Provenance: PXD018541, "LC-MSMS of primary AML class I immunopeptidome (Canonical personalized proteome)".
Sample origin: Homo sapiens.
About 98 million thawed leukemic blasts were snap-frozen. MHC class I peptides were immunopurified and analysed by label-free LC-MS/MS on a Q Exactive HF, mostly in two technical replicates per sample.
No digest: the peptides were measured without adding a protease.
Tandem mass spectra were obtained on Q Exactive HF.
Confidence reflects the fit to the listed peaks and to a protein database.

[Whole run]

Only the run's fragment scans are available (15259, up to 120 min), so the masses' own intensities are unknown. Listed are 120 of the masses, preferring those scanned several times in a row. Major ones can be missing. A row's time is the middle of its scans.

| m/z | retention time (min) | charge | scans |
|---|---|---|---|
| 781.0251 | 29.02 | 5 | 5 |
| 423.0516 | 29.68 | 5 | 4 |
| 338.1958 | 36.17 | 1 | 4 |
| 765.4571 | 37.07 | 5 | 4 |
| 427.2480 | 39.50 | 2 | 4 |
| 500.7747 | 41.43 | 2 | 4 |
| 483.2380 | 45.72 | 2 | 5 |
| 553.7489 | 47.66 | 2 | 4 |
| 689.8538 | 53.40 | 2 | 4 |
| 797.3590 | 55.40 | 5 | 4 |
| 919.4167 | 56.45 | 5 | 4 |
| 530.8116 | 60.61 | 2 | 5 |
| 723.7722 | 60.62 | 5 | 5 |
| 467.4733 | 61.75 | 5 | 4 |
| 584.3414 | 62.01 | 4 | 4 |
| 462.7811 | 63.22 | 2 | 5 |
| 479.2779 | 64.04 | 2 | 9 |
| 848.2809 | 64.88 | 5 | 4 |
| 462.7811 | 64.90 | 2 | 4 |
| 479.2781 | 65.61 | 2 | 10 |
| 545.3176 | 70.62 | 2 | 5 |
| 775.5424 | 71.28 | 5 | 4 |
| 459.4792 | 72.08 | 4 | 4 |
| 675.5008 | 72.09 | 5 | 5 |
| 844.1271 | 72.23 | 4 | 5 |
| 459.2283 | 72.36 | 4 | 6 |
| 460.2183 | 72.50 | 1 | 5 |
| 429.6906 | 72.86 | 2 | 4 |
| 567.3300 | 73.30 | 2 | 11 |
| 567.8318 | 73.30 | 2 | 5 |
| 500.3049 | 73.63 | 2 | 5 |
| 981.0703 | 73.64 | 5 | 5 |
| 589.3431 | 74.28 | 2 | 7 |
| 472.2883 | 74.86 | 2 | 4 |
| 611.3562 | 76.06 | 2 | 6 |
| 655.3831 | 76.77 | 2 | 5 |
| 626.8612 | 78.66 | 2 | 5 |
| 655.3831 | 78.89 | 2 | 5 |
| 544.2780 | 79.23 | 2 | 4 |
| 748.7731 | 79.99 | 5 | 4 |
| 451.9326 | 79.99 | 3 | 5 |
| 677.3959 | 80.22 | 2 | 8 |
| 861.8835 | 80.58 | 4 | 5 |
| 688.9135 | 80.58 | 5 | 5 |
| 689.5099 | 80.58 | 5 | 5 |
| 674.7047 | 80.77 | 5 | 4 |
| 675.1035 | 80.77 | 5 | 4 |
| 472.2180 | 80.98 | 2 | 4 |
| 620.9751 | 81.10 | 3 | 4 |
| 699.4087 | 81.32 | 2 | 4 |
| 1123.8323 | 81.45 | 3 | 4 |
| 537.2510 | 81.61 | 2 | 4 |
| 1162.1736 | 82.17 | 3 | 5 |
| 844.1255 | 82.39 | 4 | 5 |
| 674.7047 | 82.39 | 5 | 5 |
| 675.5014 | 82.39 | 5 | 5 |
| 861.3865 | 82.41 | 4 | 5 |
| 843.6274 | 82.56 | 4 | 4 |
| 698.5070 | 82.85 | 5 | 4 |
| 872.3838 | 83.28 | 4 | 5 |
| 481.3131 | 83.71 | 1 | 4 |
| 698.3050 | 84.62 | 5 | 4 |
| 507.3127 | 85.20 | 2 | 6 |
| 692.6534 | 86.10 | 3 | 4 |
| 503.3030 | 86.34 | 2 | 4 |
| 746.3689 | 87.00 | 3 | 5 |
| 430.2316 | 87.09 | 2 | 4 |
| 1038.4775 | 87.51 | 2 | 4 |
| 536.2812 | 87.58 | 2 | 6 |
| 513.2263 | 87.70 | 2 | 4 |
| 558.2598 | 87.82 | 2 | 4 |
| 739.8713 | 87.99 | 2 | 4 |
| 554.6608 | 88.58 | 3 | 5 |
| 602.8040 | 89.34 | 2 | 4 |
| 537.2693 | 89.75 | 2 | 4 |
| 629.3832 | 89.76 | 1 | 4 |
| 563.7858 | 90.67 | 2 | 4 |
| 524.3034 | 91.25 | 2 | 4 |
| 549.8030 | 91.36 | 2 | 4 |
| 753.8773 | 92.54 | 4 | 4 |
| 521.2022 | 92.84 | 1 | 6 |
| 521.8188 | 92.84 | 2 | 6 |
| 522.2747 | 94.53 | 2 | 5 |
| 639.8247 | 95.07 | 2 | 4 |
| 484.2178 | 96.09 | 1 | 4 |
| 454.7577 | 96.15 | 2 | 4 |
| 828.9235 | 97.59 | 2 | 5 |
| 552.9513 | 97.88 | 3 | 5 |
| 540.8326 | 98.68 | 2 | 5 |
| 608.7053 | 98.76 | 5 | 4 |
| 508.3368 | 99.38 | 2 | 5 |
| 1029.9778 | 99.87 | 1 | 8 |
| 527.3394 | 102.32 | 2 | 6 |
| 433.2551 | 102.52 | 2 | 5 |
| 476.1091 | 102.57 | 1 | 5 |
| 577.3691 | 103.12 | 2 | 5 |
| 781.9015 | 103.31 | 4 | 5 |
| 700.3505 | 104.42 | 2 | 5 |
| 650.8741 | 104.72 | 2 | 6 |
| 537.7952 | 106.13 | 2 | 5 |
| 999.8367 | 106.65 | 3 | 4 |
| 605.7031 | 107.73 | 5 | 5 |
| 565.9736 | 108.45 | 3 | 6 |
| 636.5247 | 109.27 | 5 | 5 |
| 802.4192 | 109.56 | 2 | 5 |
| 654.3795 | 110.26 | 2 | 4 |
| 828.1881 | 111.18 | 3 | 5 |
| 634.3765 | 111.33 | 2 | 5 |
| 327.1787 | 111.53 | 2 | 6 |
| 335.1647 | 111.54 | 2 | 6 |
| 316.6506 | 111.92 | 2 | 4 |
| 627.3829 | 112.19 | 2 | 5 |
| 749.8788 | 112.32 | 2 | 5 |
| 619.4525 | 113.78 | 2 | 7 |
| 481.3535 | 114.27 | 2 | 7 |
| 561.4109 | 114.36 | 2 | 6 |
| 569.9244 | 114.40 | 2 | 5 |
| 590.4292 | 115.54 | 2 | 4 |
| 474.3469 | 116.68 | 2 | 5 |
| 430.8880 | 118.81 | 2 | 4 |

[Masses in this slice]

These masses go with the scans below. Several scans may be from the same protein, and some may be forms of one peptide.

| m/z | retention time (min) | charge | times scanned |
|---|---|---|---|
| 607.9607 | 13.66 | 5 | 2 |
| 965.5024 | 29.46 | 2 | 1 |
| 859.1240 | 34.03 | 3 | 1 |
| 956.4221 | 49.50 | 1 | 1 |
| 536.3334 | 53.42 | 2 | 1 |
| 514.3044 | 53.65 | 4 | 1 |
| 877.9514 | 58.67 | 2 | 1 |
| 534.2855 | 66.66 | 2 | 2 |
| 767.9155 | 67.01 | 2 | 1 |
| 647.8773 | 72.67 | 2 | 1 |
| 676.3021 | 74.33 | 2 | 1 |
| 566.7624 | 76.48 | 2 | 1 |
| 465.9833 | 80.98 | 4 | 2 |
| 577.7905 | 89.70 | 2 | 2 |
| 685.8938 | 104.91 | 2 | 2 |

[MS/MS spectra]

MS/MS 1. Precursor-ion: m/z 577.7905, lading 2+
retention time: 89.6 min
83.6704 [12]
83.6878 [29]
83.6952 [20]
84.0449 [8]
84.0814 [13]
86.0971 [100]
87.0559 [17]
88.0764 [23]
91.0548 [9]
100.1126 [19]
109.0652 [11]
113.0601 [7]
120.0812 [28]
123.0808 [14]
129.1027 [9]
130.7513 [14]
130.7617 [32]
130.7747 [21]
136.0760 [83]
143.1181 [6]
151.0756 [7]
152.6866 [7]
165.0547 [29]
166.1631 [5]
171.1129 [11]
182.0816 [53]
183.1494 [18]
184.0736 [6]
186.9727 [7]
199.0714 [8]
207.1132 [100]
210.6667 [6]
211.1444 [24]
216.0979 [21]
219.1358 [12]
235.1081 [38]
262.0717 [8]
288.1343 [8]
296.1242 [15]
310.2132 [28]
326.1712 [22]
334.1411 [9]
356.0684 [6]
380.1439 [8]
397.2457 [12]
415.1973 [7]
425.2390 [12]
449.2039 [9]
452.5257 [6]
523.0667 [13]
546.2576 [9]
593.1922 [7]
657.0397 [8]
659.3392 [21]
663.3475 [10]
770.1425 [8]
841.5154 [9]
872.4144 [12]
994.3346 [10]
Fragment assignments: 182.0816 = y1 +Y, 296.1242 = y2 +N, 235.1081 = b2 +SF, 449.2039 = b4 +VD, 546.2576 = b5 +P, 659.3392 = b6 +L, 380.1439 = y3-17, 207.1132 = a2, 183.1494 = int(PL-28), 211.1444 = int(PL), 216.0979 = int(TN), 310.2132 = int(PLV), 326.1712 = int(DPL), 425.2390 = int(VDPL), 86.0971 = Imm-L/I, 87.0559 = Imm-N, 120.0812 = Imm-F, 136.0760 = Imm-Y
Peptide call: SFVDPLVTNY
Confidence in the match: very likely
Next best: none
Protein: tRNA dimethylallyltransferase (TRIT1, Q9H3H1)

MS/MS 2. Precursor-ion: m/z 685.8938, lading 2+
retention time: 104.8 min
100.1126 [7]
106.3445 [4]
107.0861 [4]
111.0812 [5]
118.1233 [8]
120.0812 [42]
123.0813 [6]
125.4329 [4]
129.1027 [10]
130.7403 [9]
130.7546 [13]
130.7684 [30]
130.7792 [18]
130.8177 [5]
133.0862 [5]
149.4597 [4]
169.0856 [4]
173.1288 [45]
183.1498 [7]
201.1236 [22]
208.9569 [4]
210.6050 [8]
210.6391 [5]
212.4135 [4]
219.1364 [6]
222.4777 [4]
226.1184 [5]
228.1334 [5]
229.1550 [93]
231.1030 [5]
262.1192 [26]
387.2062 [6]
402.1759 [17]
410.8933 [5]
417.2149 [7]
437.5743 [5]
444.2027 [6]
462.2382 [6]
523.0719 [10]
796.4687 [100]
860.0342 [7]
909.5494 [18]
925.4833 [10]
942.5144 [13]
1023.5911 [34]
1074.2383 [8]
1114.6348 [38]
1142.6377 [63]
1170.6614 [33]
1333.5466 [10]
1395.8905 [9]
Fragment assignments: 229.1550 = y2 +PL, 796.4687 = y8, 909.5494 = y9 +I, 1023.5911 = y10 +N, 1170.6614 = y11 +F, 201.1236 = b2 +SI, 462.2382 = b4 +FN, 1142.6377 = b11, 173.1288 = a2, 1114.6348 = a11, 228.1334 = int(NI), 262.1192 = int(FN), 120.0812 = Imm-F
Peptide call: SIFNIGSRGPLPL
Confidence in the match: very likely
Next best: none
Protein: Matrin-3 (MATR3, P43243)

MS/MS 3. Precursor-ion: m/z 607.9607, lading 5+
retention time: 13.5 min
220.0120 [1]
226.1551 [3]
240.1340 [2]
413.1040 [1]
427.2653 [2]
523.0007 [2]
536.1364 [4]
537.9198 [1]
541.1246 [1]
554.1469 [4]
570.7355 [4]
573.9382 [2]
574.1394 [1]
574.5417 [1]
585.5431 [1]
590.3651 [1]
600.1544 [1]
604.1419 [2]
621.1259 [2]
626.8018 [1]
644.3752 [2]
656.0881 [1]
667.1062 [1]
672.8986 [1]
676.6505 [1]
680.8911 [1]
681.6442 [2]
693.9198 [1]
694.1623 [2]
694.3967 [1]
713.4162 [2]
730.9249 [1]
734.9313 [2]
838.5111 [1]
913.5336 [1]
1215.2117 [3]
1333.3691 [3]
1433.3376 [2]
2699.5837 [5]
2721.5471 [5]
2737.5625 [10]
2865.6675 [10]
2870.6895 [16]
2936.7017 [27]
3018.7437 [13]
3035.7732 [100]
Fragment assignments: 2737.5625 = y21, 2865.6675 = y22 +K, 1433.3376 = y22(2+), 573.9382 = y22(5+), 2936.7017 = y23 +A, 427.2653 = b4, 2870.6895 = b23, 3035.7732 = prec, 574.1394 = y22(5+) M+1
Peptide call: VAKQEKKKKKTGRAKRRMQYNRRF
Confidence in the match: toss-up
Next best: none
Protein: Ubiquitin-like FUBI-ribosomal protein eS30 fusion protein (FAU, P62861), if the peptide is right

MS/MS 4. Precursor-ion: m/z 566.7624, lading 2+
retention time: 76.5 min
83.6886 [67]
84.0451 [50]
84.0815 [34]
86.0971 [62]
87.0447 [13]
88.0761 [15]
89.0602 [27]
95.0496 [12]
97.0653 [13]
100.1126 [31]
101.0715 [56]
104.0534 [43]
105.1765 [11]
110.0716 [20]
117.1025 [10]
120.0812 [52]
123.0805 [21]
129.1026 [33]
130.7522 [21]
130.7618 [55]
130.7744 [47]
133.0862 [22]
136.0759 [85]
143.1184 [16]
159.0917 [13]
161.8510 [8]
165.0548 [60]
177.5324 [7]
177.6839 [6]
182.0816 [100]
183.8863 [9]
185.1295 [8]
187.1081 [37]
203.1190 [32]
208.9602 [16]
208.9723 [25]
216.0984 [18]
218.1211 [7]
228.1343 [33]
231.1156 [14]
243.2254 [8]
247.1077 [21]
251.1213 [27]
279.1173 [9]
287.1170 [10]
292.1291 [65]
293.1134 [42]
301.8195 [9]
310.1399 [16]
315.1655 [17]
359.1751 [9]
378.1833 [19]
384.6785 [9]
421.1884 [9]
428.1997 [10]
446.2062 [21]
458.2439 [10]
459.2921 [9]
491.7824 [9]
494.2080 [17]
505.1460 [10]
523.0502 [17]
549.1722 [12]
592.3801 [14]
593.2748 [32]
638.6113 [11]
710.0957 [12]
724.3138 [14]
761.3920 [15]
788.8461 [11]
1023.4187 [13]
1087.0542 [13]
Fragment assignments: 182.0816 = y1 +Y, 310.1399 = y2 +Q, 279.1173 = b2 +FM, 494.2080 = b4 +SQ, 593.2748 = b5 +V, 724.3138 = b6 +M, 292.1291 = y2-18, 293.1134 = y2-17, 251.1213 = a2, 315.1655 = int(SQV), 359.1751 = int(QVM), 446.2062 = int(MSQV), 458.2439 = int(QVMV), 84.0451 = Imm-Q-17, 101.0715 = Imm-Q, 104.0534 = Imm-M, 120.0812 = Imm-F, 136.0759 = Imm-Y
Peptide call: FMSQVMVQY
Confidence in the match: very likely
Next best: none
Protein: Rho guanine nucleotide exchange factor 6 (ARHGEF6, Q15052)

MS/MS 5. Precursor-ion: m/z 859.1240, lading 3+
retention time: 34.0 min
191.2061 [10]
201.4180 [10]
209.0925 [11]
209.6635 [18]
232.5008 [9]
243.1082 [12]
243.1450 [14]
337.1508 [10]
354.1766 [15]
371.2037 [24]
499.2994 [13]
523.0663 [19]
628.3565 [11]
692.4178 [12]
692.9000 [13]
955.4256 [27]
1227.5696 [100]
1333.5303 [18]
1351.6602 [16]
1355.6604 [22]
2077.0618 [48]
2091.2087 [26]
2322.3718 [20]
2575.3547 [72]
Fragment assignments: 955.4256 = y7, 1227.5696 = y10 +GSK, 1355.6604 = y11 +K, 2077.0618 = y18, 243.1450 = b2 +KN, 371.2037 = b3 +Q, 499.2994 = b4 +K, 354.1766 = b3-17, 628.3565 = b5-18, 2575.3547 = prec, 243.1082 = int(NQ)
Peptide call: KNQKFGFGGKKKGSKWNTRESY
Confidence in the match: very likely
Next best: none
Protein: Probable rRNA-processing protein EBP2 (EBNA1BP2, Q99848)

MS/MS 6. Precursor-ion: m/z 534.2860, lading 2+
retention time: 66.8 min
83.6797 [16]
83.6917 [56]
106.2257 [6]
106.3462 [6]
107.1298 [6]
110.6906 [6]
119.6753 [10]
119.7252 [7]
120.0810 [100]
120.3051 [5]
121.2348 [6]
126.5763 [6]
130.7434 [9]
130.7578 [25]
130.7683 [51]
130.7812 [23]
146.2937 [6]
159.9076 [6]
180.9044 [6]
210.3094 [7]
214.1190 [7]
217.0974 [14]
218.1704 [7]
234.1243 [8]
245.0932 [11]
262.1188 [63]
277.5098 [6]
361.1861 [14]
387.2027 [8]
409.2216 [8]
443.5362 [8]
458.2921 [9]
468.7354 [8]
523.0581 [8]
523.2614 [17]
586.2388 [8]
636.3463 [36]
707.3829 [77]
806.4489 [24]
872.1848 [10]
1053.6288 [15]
Fragment assignments: 409.2216 = y3 +ARY, 523.2614 = y4 +N, 636.3463 = y5 +L, 707.3829 = y6 +A, 806.4489 = y7 +V, 262.1188 = b2 +FN, 361.1861 = b3 +V, 245.0932 = b2-17, 234.1243 = a2, 214.1190 = int(NV), 120.0810 = Imm-F
Peptide call: FNVALNARY
Confidence in the match: near certain
Next best: none
Protein: Latent-transforming growth factor beta-binding protein 1 (LTBP1, Q14766)

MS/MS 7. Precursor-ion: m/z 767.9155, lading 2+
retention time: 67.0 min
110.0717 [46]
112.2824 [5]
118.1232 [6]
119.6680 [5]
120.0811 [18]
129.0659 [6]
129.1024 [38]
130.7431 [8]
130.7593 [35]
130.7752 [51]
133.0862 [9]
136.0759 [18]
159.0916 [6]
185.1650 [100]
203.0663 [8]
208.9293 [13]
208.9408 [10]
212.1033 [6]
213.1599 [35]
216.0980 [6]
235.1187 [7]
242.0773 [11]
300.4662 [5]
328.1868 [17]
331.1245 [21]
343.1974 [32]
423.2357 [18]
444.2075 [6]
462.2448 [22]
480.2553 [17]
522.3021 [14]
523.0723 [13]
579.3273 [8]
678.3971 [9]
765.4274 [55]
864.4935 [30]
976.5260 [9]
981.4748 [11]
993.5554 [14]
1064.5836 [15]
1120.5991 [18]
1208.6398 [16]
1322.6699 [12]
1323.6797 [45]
Fragment assignments: 343.1974 = y3 +PNL, 480.2553 = y4 +H, 579.3273 = y5 +V, 678.3971 = y6 +V, 765.4274 = y7 +S, 864.4935 = y8 +V, 1120.5991 = y11 +GAQ, 1322.6699 = y13 +DS, 213.1599 = b2 +LV, 328.1868 = b3 +D, 462.2448 = y4-18, 185.1650 = a2, 129.0659 = int(GA), 203.0663 = int(DS), 212.1033 = int(PN), 216.0980 = int(SGA), 235.1187 = int(HP), 331.1245 = int(DSGA), 423.2357 = int(SVVH), 110.0717 = Imm-H
Peptide call: LVDSGAQVSVVHPNL
Confidence in the match: near certain
Next best: none
Protein: Retroviral-like aspartic protease 1 (ASPRV1, Q53RT3)

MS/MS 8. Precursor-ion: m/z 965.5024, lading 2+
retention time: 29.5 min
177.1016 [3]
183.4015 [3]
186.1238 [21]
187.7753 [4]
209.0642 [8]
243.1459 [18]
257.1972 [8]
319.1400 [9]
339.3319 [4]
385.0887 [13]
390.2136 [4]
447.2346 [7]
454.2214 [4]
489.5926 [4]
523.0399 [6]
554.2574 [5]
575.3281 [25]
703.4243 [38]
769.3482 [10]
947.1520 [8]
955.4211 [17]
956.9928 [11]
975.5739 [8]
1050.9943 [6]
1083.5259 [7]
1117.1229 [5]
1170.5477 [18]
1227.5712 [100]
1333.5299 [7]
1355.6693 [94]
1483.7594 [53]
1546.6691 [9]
Relative to scan 5, this peptide measures about 645.36 Da lighter. Shared peaks include that scan's y7, y10 and y11.
Fragment assignments: 554.2574 = y4, 769.3482 = y6 +NT, 955.4211 = y7 +W, 1083.5259 = y8 +K, 1170.5477 = y9 +S, 1227.5712 = y10 +G, 1355.6693 = y11 +K, 1483.7594 = y12 +K, 319.1400 = b4, 447.2346 = b5 +K, 575.3281 = b6 +K, 703.4243 = b7 +K, 975.5739 = b10 +GSK, 177.1016 = a2, 956.9928 = prec-17(2+), 186.1238 = int(GK), 243.1459 = int(GGK), 257.1972 = int(KK), 390.2136 = int(FGGK)
Peptide call: GFGGKKKGSKWNTRESY
Confidence in the match: near certain
Next best: none
Protein: Probable rRNA-processing protein EBP2 (EBNA1BP2, Q99848)

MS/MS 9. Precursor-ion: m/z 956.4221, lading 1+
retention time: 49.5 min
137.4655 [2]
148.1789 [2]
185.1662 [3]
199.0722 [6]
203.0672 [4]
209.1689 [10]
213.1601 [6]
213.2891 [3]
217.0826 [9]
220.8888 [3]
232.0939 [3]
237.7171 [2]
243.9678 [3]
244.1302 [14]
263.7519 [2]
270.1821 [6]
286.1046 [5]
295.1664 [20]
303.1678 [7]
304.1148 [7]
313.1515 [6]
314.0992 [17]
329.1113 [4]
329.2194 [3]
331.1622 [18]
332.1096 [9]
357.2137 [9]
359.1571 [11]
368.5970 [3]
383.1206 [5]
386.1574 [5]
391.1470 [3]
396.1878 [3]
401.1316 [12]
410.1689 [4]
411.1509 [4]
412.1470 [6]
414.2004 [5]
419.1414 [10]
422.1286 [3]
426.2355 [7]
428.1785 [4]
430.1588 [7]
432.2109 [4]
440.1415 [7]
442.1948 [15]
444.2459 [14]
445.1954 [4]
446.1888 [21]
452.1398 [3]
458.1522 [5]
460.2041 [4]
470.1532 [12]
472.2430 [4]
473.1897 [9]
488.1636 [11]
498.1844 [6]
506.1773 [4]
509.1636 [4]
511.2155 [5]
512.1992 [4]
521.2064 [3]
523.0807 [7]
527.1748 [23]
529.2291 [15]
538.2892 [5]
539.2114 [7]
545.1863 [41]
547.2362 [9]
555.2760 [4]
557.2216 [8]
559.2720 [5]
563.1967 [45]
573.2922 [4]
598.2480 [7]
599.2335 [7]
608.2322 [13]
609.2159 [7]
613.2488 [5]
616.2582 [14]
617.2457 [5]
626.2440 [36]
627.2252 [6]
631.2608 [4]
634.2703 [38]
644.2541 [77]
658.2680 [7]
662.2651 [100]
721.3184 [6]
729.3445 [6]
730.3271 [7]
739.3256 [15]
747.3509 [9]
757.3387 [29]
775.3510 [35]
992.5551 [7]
Fragment assignments: 295.1664 = y2 +LY, 538.2892 = y5 +SGV, 203.0672 = b2 +DS, 332.1096 = b3 +E, 419.1414 = b4 +S, 506.1773 = b5 +S, 563.1967 = b6 +G, 662.2651 = b7 +V, 775.3510 = b8 +L, 401.1316 = b4-18, 488.1636 = b5-18, 545.1863 = b6-18, 644.2541 = b7-18, 757.3387 = b8-18, 304.1148 = a3, 391.1470 = a4, 634.2703 = a7, 747.3509 = a8, 232.0939 = int(SSG), 244.1302 = int(SGV), 270.1821 = int(GVL), 331.1622 = int(SSGV), 357.2137 = int(SGVL)
Peptide call: DSESSGVLY
Confidence in the match: near certain
Next best: none
Protein: Cytokine receptor-like factor 3 (CRLF3, Q8IUI8)

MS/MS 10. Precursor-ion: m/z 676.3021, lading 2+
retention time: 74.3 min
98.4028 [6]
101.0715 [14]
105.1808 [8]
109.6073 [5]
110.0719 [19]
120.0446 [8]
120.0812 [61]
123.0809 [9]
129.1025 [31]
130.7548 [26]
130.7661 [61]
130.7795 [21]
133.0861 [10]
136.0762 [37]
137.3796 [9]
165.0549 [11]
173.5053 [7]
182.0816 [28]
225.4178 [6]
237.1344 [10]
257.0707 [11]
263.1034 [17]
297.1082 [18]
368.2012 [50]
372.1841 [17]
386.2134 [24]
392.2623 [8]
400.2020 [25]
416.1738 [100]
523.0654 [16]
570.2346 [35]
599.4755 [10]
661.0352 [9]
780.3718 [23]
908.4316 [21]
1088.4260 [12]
Fragment assignments: 182.0816 = y1 +Y, 297.1082 = y2 +D, 237.1344 = b2 +HV, 570.2346 = b5 +GM[Oxidation]E, 780.3718 = b7 +PL, 908.4316 = b8 +Q, 101.0715 = Imm-Q, 110.0719 = Imm-H, 120.0812 = Imm-F, 136.0762 = Imm-Y
Peptide call: HVGM[Oxidation]EPLQFDY
Confidence in the match: near certain
Next best: none
Protein: Pumilio homolog 1 (PUM1, Q14671)

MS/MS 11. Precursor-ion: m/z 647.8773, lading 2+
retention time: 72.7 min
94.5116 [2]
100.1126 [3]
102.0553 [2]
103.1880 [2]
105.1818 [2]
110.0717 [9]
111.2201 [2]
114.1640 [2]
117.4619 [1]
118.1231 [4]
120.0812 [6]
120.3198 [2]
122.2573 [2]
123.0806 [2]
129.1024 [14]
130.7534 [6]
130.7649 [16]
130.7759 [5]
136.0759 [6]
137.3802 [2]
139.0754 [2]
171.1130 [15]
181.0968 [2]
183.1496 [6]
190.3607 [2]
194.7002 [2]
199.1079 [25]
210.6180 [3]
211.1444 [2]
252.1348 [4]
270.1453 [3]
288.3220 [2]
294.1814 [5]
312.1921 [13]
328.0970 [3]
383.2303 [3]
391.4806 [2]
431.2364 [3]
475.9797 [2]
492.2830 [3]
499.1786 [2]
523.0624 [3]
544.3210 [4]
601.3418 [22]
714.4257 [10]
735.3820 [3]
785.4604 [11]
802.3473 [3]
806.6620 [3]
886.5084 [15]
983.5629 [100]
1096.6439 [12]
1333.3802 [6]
Fragment assignments: 431.2364 = y5, 544.3210 = y6 +L, 601.3418 = y7 +G, 714.4257 = y8 +L, 785.4604 = y9 +A, 886.5084 = y10 +T, 983.5629 = y11 +P, 492.2830 = y11(2+), 1096.6439 = y12 +L, 199.1079 = b2 +TP, 312.1921 = b3 +L, 181.0968 = b2-18, 294.1814 = b3-18, 171.1130 = a2, 183.1496 = int(PL-28), 211.1444 = int(PL), 252.1348 = int(PTA-18), 270.1453 = int(PTA), 383.2303 = int(LPTA)
Peptide call: TPLPTALGLGGRAA
Confidence in the match: near certain
Next best: none
Protein: Interferon regulatory factor 2-binding protein 2 (IRF2BP2, Q7Z5L9)

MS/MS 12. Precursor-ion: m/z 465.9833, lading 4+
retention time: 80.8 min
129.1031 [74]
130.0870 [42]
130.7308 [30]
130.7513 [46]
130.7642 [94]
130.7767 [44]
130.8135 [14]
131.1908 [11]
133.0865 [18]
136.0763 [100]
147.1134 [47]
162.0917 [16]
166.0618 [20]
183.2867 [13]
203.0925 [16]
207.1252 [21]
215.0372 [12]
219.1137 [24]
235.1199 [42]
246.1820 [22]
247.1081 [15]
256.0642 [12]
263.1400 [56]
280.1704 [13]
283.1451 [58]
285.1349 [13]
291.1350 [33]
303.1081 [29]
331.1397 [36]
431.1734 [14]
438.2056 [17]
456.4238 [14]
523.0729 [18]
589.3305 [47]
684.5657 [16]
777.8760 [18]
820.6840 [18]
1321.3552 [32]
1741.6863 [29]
Fragment assignments: none made
Peptide call: unidentified

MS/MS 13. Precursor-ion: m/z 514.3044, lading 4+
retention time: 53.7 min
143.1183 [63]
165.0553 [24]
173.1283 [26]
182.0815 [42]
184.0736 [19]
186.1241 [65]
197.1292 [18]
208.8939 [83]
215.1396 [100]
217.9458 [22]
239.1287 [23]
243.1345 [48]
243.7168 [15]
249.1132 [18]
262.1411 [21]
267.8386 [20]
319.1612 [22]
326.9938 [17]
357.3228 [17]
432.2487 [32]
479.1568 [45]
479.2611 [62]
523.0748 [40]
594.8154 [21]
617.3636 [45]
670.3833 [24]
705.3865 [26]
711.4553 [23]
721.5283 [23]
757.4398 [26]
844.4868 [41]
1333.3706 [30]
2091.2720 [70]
Fragment assignments: 262.1411 = y2 +KD, 319.1612 = y3 +G, 432.2487 = y4 +L, 617.3636 = y6 +GK, 844.4868 = y9 +GGL, 757.4398 = y16(2+), 243.1345 = b2 +LE, 215.1396 = a2
Peptide call: LEKGLDGAKKAVGGLGKLGKD
Confidence in the match: very likely
Next best: none
Protein: Dermcidin (DCD, P81605), a common contaminant

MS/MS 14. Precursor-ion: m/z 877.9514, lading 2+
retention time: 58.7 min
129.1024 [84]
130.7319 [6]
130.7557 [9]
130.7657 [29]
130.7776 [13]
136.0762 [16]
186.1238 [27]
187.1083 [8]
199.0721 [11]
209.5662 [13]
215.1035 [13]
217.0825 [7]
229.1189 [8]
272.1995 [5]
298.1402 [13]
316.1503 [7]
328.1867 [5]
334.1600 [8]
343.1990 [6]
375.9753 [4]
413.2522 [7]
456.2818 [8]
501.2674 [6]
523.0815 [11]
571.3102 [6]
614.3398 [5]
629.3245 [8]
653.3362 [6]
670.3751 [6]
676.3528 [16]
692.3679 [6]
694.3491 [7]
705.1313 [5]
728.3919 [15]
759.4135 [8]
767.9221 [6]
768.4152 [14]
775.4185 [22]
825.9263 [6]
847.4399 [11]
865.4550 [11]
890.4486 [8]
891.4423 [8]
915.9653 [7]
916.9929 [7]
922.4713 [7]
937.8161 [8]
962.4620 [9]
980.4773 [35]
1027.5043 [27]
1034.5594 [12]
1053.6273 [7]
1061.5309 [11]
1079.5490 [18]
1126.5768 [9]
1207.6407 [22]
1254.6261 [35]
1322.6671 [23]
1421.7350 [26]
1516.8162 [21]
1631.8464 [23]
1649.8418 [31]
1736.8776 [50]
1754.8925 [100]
Fragment assignments: 334.1600 = y3 +LDS, 676.3528 = y6 +KDV, 775.4185 = y7 +V, 890.4486 = y8 +D, 1027.5043 = y9 +H, 1126.5768 = y10 +V, 1254.6261 = y12 +GA, 217.0825 = b2 +ES, 316.1503 = b3 +V, 501.2674 = b5 +GK, 629.3245 = b7 +GA, 728.3919 = b8 +V, 865.4550 = b9 +H, 980.4773 = b10 +D, 1079.5490 = b11 +V, 1207.6407 = b12 +K, 1322.6671 = b13 +D, 1421.7350 = b14 +V, 767.9221 = b15(2+) +L, 1649.8418 = b16 +D, 199.0721 = b2-18, 298.1402 = b3-18, 847.4399 = b9-18, 962.4620 = b10-18, 1061.5309 = b11-18, 1516.8162 = b15-18, 1631.8464 = b16-18, 1754.8925 = prec, 186.1238 = int(GK), 187.1083 = int(SV), 215.1035 = int(DV), 229.1189 = int(LD), 328.1867 = int(DVL), 343.1990 = int(DVK), 456.2818 = int(KDVL)
Peptide call: ESVGKGAVHDVKDVLDS
Confidence in the match: near certain
Next best: none
Protein: Dermcidin (DCD, P81605), a common contaminant

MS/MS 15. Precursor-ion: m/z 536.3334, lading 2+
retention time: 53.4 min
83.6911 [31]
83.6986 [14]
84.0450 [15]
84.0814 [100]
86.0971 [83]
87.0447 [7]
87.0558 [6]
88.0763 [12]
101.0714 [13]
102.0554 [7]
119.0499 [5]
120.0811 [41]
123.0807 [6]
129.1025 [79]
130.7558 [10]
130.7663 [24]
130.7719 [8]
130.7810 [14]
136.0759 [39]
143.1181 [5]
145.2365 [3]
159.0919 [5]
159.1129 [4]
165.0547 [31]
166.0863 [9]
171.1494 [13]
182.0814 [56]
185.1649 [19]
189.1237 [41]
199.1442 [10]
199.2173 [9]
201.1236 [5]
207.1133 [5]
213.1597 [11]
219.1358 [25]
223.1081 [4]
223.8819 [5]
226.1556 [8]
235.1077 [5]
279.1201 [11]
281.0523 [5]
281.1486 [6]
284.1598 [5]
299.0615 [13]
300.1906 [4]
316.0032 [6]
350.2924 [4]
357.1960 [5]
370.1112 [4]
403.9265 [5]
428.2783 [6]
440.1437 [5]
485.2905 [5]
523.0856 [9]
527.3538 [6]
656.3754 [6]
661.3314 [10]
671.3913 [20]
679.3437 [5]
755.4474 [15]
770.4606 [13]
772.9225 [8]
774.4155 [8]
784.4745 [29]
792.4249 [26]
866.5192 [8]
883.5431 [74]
Fragment assignments: 189.1237 = y2 +VA, 226.1556 = b2 +KP, 357.1960 = b3 +M, 485.2905 = b4 +K, 671.3913 = b6 +SV, 784.4745 = b7 +L, 883.5431 = b8 +V, 866.5192 = b8-17, 300.1906 = int(SVL), 84.0814 = Imm-K-17, 86.0971 = Imm-L/I
Peptide call: KPMKSVLVVA
Confidence in the match: near certain
Next best: none
Protein: C-C chemokine receptor type 7 (CCR7, P32248)

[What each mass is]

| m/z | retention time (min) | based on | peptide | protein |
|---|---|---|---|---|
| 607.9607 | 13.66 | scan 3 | VAKQEKKKKKTGRAKRRMQYNRRF (uncertain) | FAU, if the peptide is right |
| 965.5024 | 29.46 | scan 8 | GFGGKKKGSKWNTRESY | EBNA1BP2 |
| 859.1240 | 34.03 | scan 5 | KNQKFGFGGKKKGSKWNTRESY | EBNA1BP2 |
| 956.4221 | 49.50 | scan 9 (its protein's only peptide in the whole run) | DSESSGVLY | CRLF3 (rests on one peptide) |
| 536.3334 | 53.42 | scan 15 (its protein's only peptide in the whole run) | KPMKSVLVVA | CCR7 (rests on one peptide) |
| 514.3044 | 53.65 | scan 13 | LEKGLDGAKKAVGGLGKLGKD | DCD, a contaminant |
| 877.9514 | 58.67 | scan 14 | ESVGKGAVHDVKDVLDS | DCD, a contaminant |
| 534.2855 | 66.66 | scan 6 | FNVALNARY | LTBP1 |
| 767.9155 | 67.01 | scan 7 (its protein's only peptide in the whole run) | LVDSGAQVSVVHPNL | ASPRV1 (rests on one peptide) |
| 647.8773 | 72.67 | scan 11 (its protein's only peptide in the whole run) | TPLPTALGLGGRAA | IRF2BP2 (rests on one peptide) |
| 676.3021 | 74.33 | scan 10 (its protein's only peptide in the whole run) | HVGM[Oxidation]EPLQFDY | PUM1 (rests on one peptide) |
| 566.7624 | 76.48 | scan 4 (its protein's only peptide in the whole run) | FMSQVMVQY | ARHGEF6 (rests on one peptide) |
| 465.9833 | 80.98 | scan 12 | unknown | - |
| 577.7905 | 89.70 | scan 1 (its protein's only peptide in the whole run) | SFVDPLVTNY | TRIT1 (rests on one peptide) |
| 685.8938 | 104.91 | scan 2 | SIFNIGSRGPLPL | MATR3 |

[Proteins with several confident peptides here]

- Scans 5 and 8: 2 peptides of Probable rRNA-processing protein EBP2 (EBNA1BP2, Q99848). These scans cover residues 244-265 of its 306 residues.
- Scans 13 and 14: 2 peptides of Dermcidin (DCD, P81605), a common contaminant. These scans cover residues 66-86 and 92-108 of its 110 residues.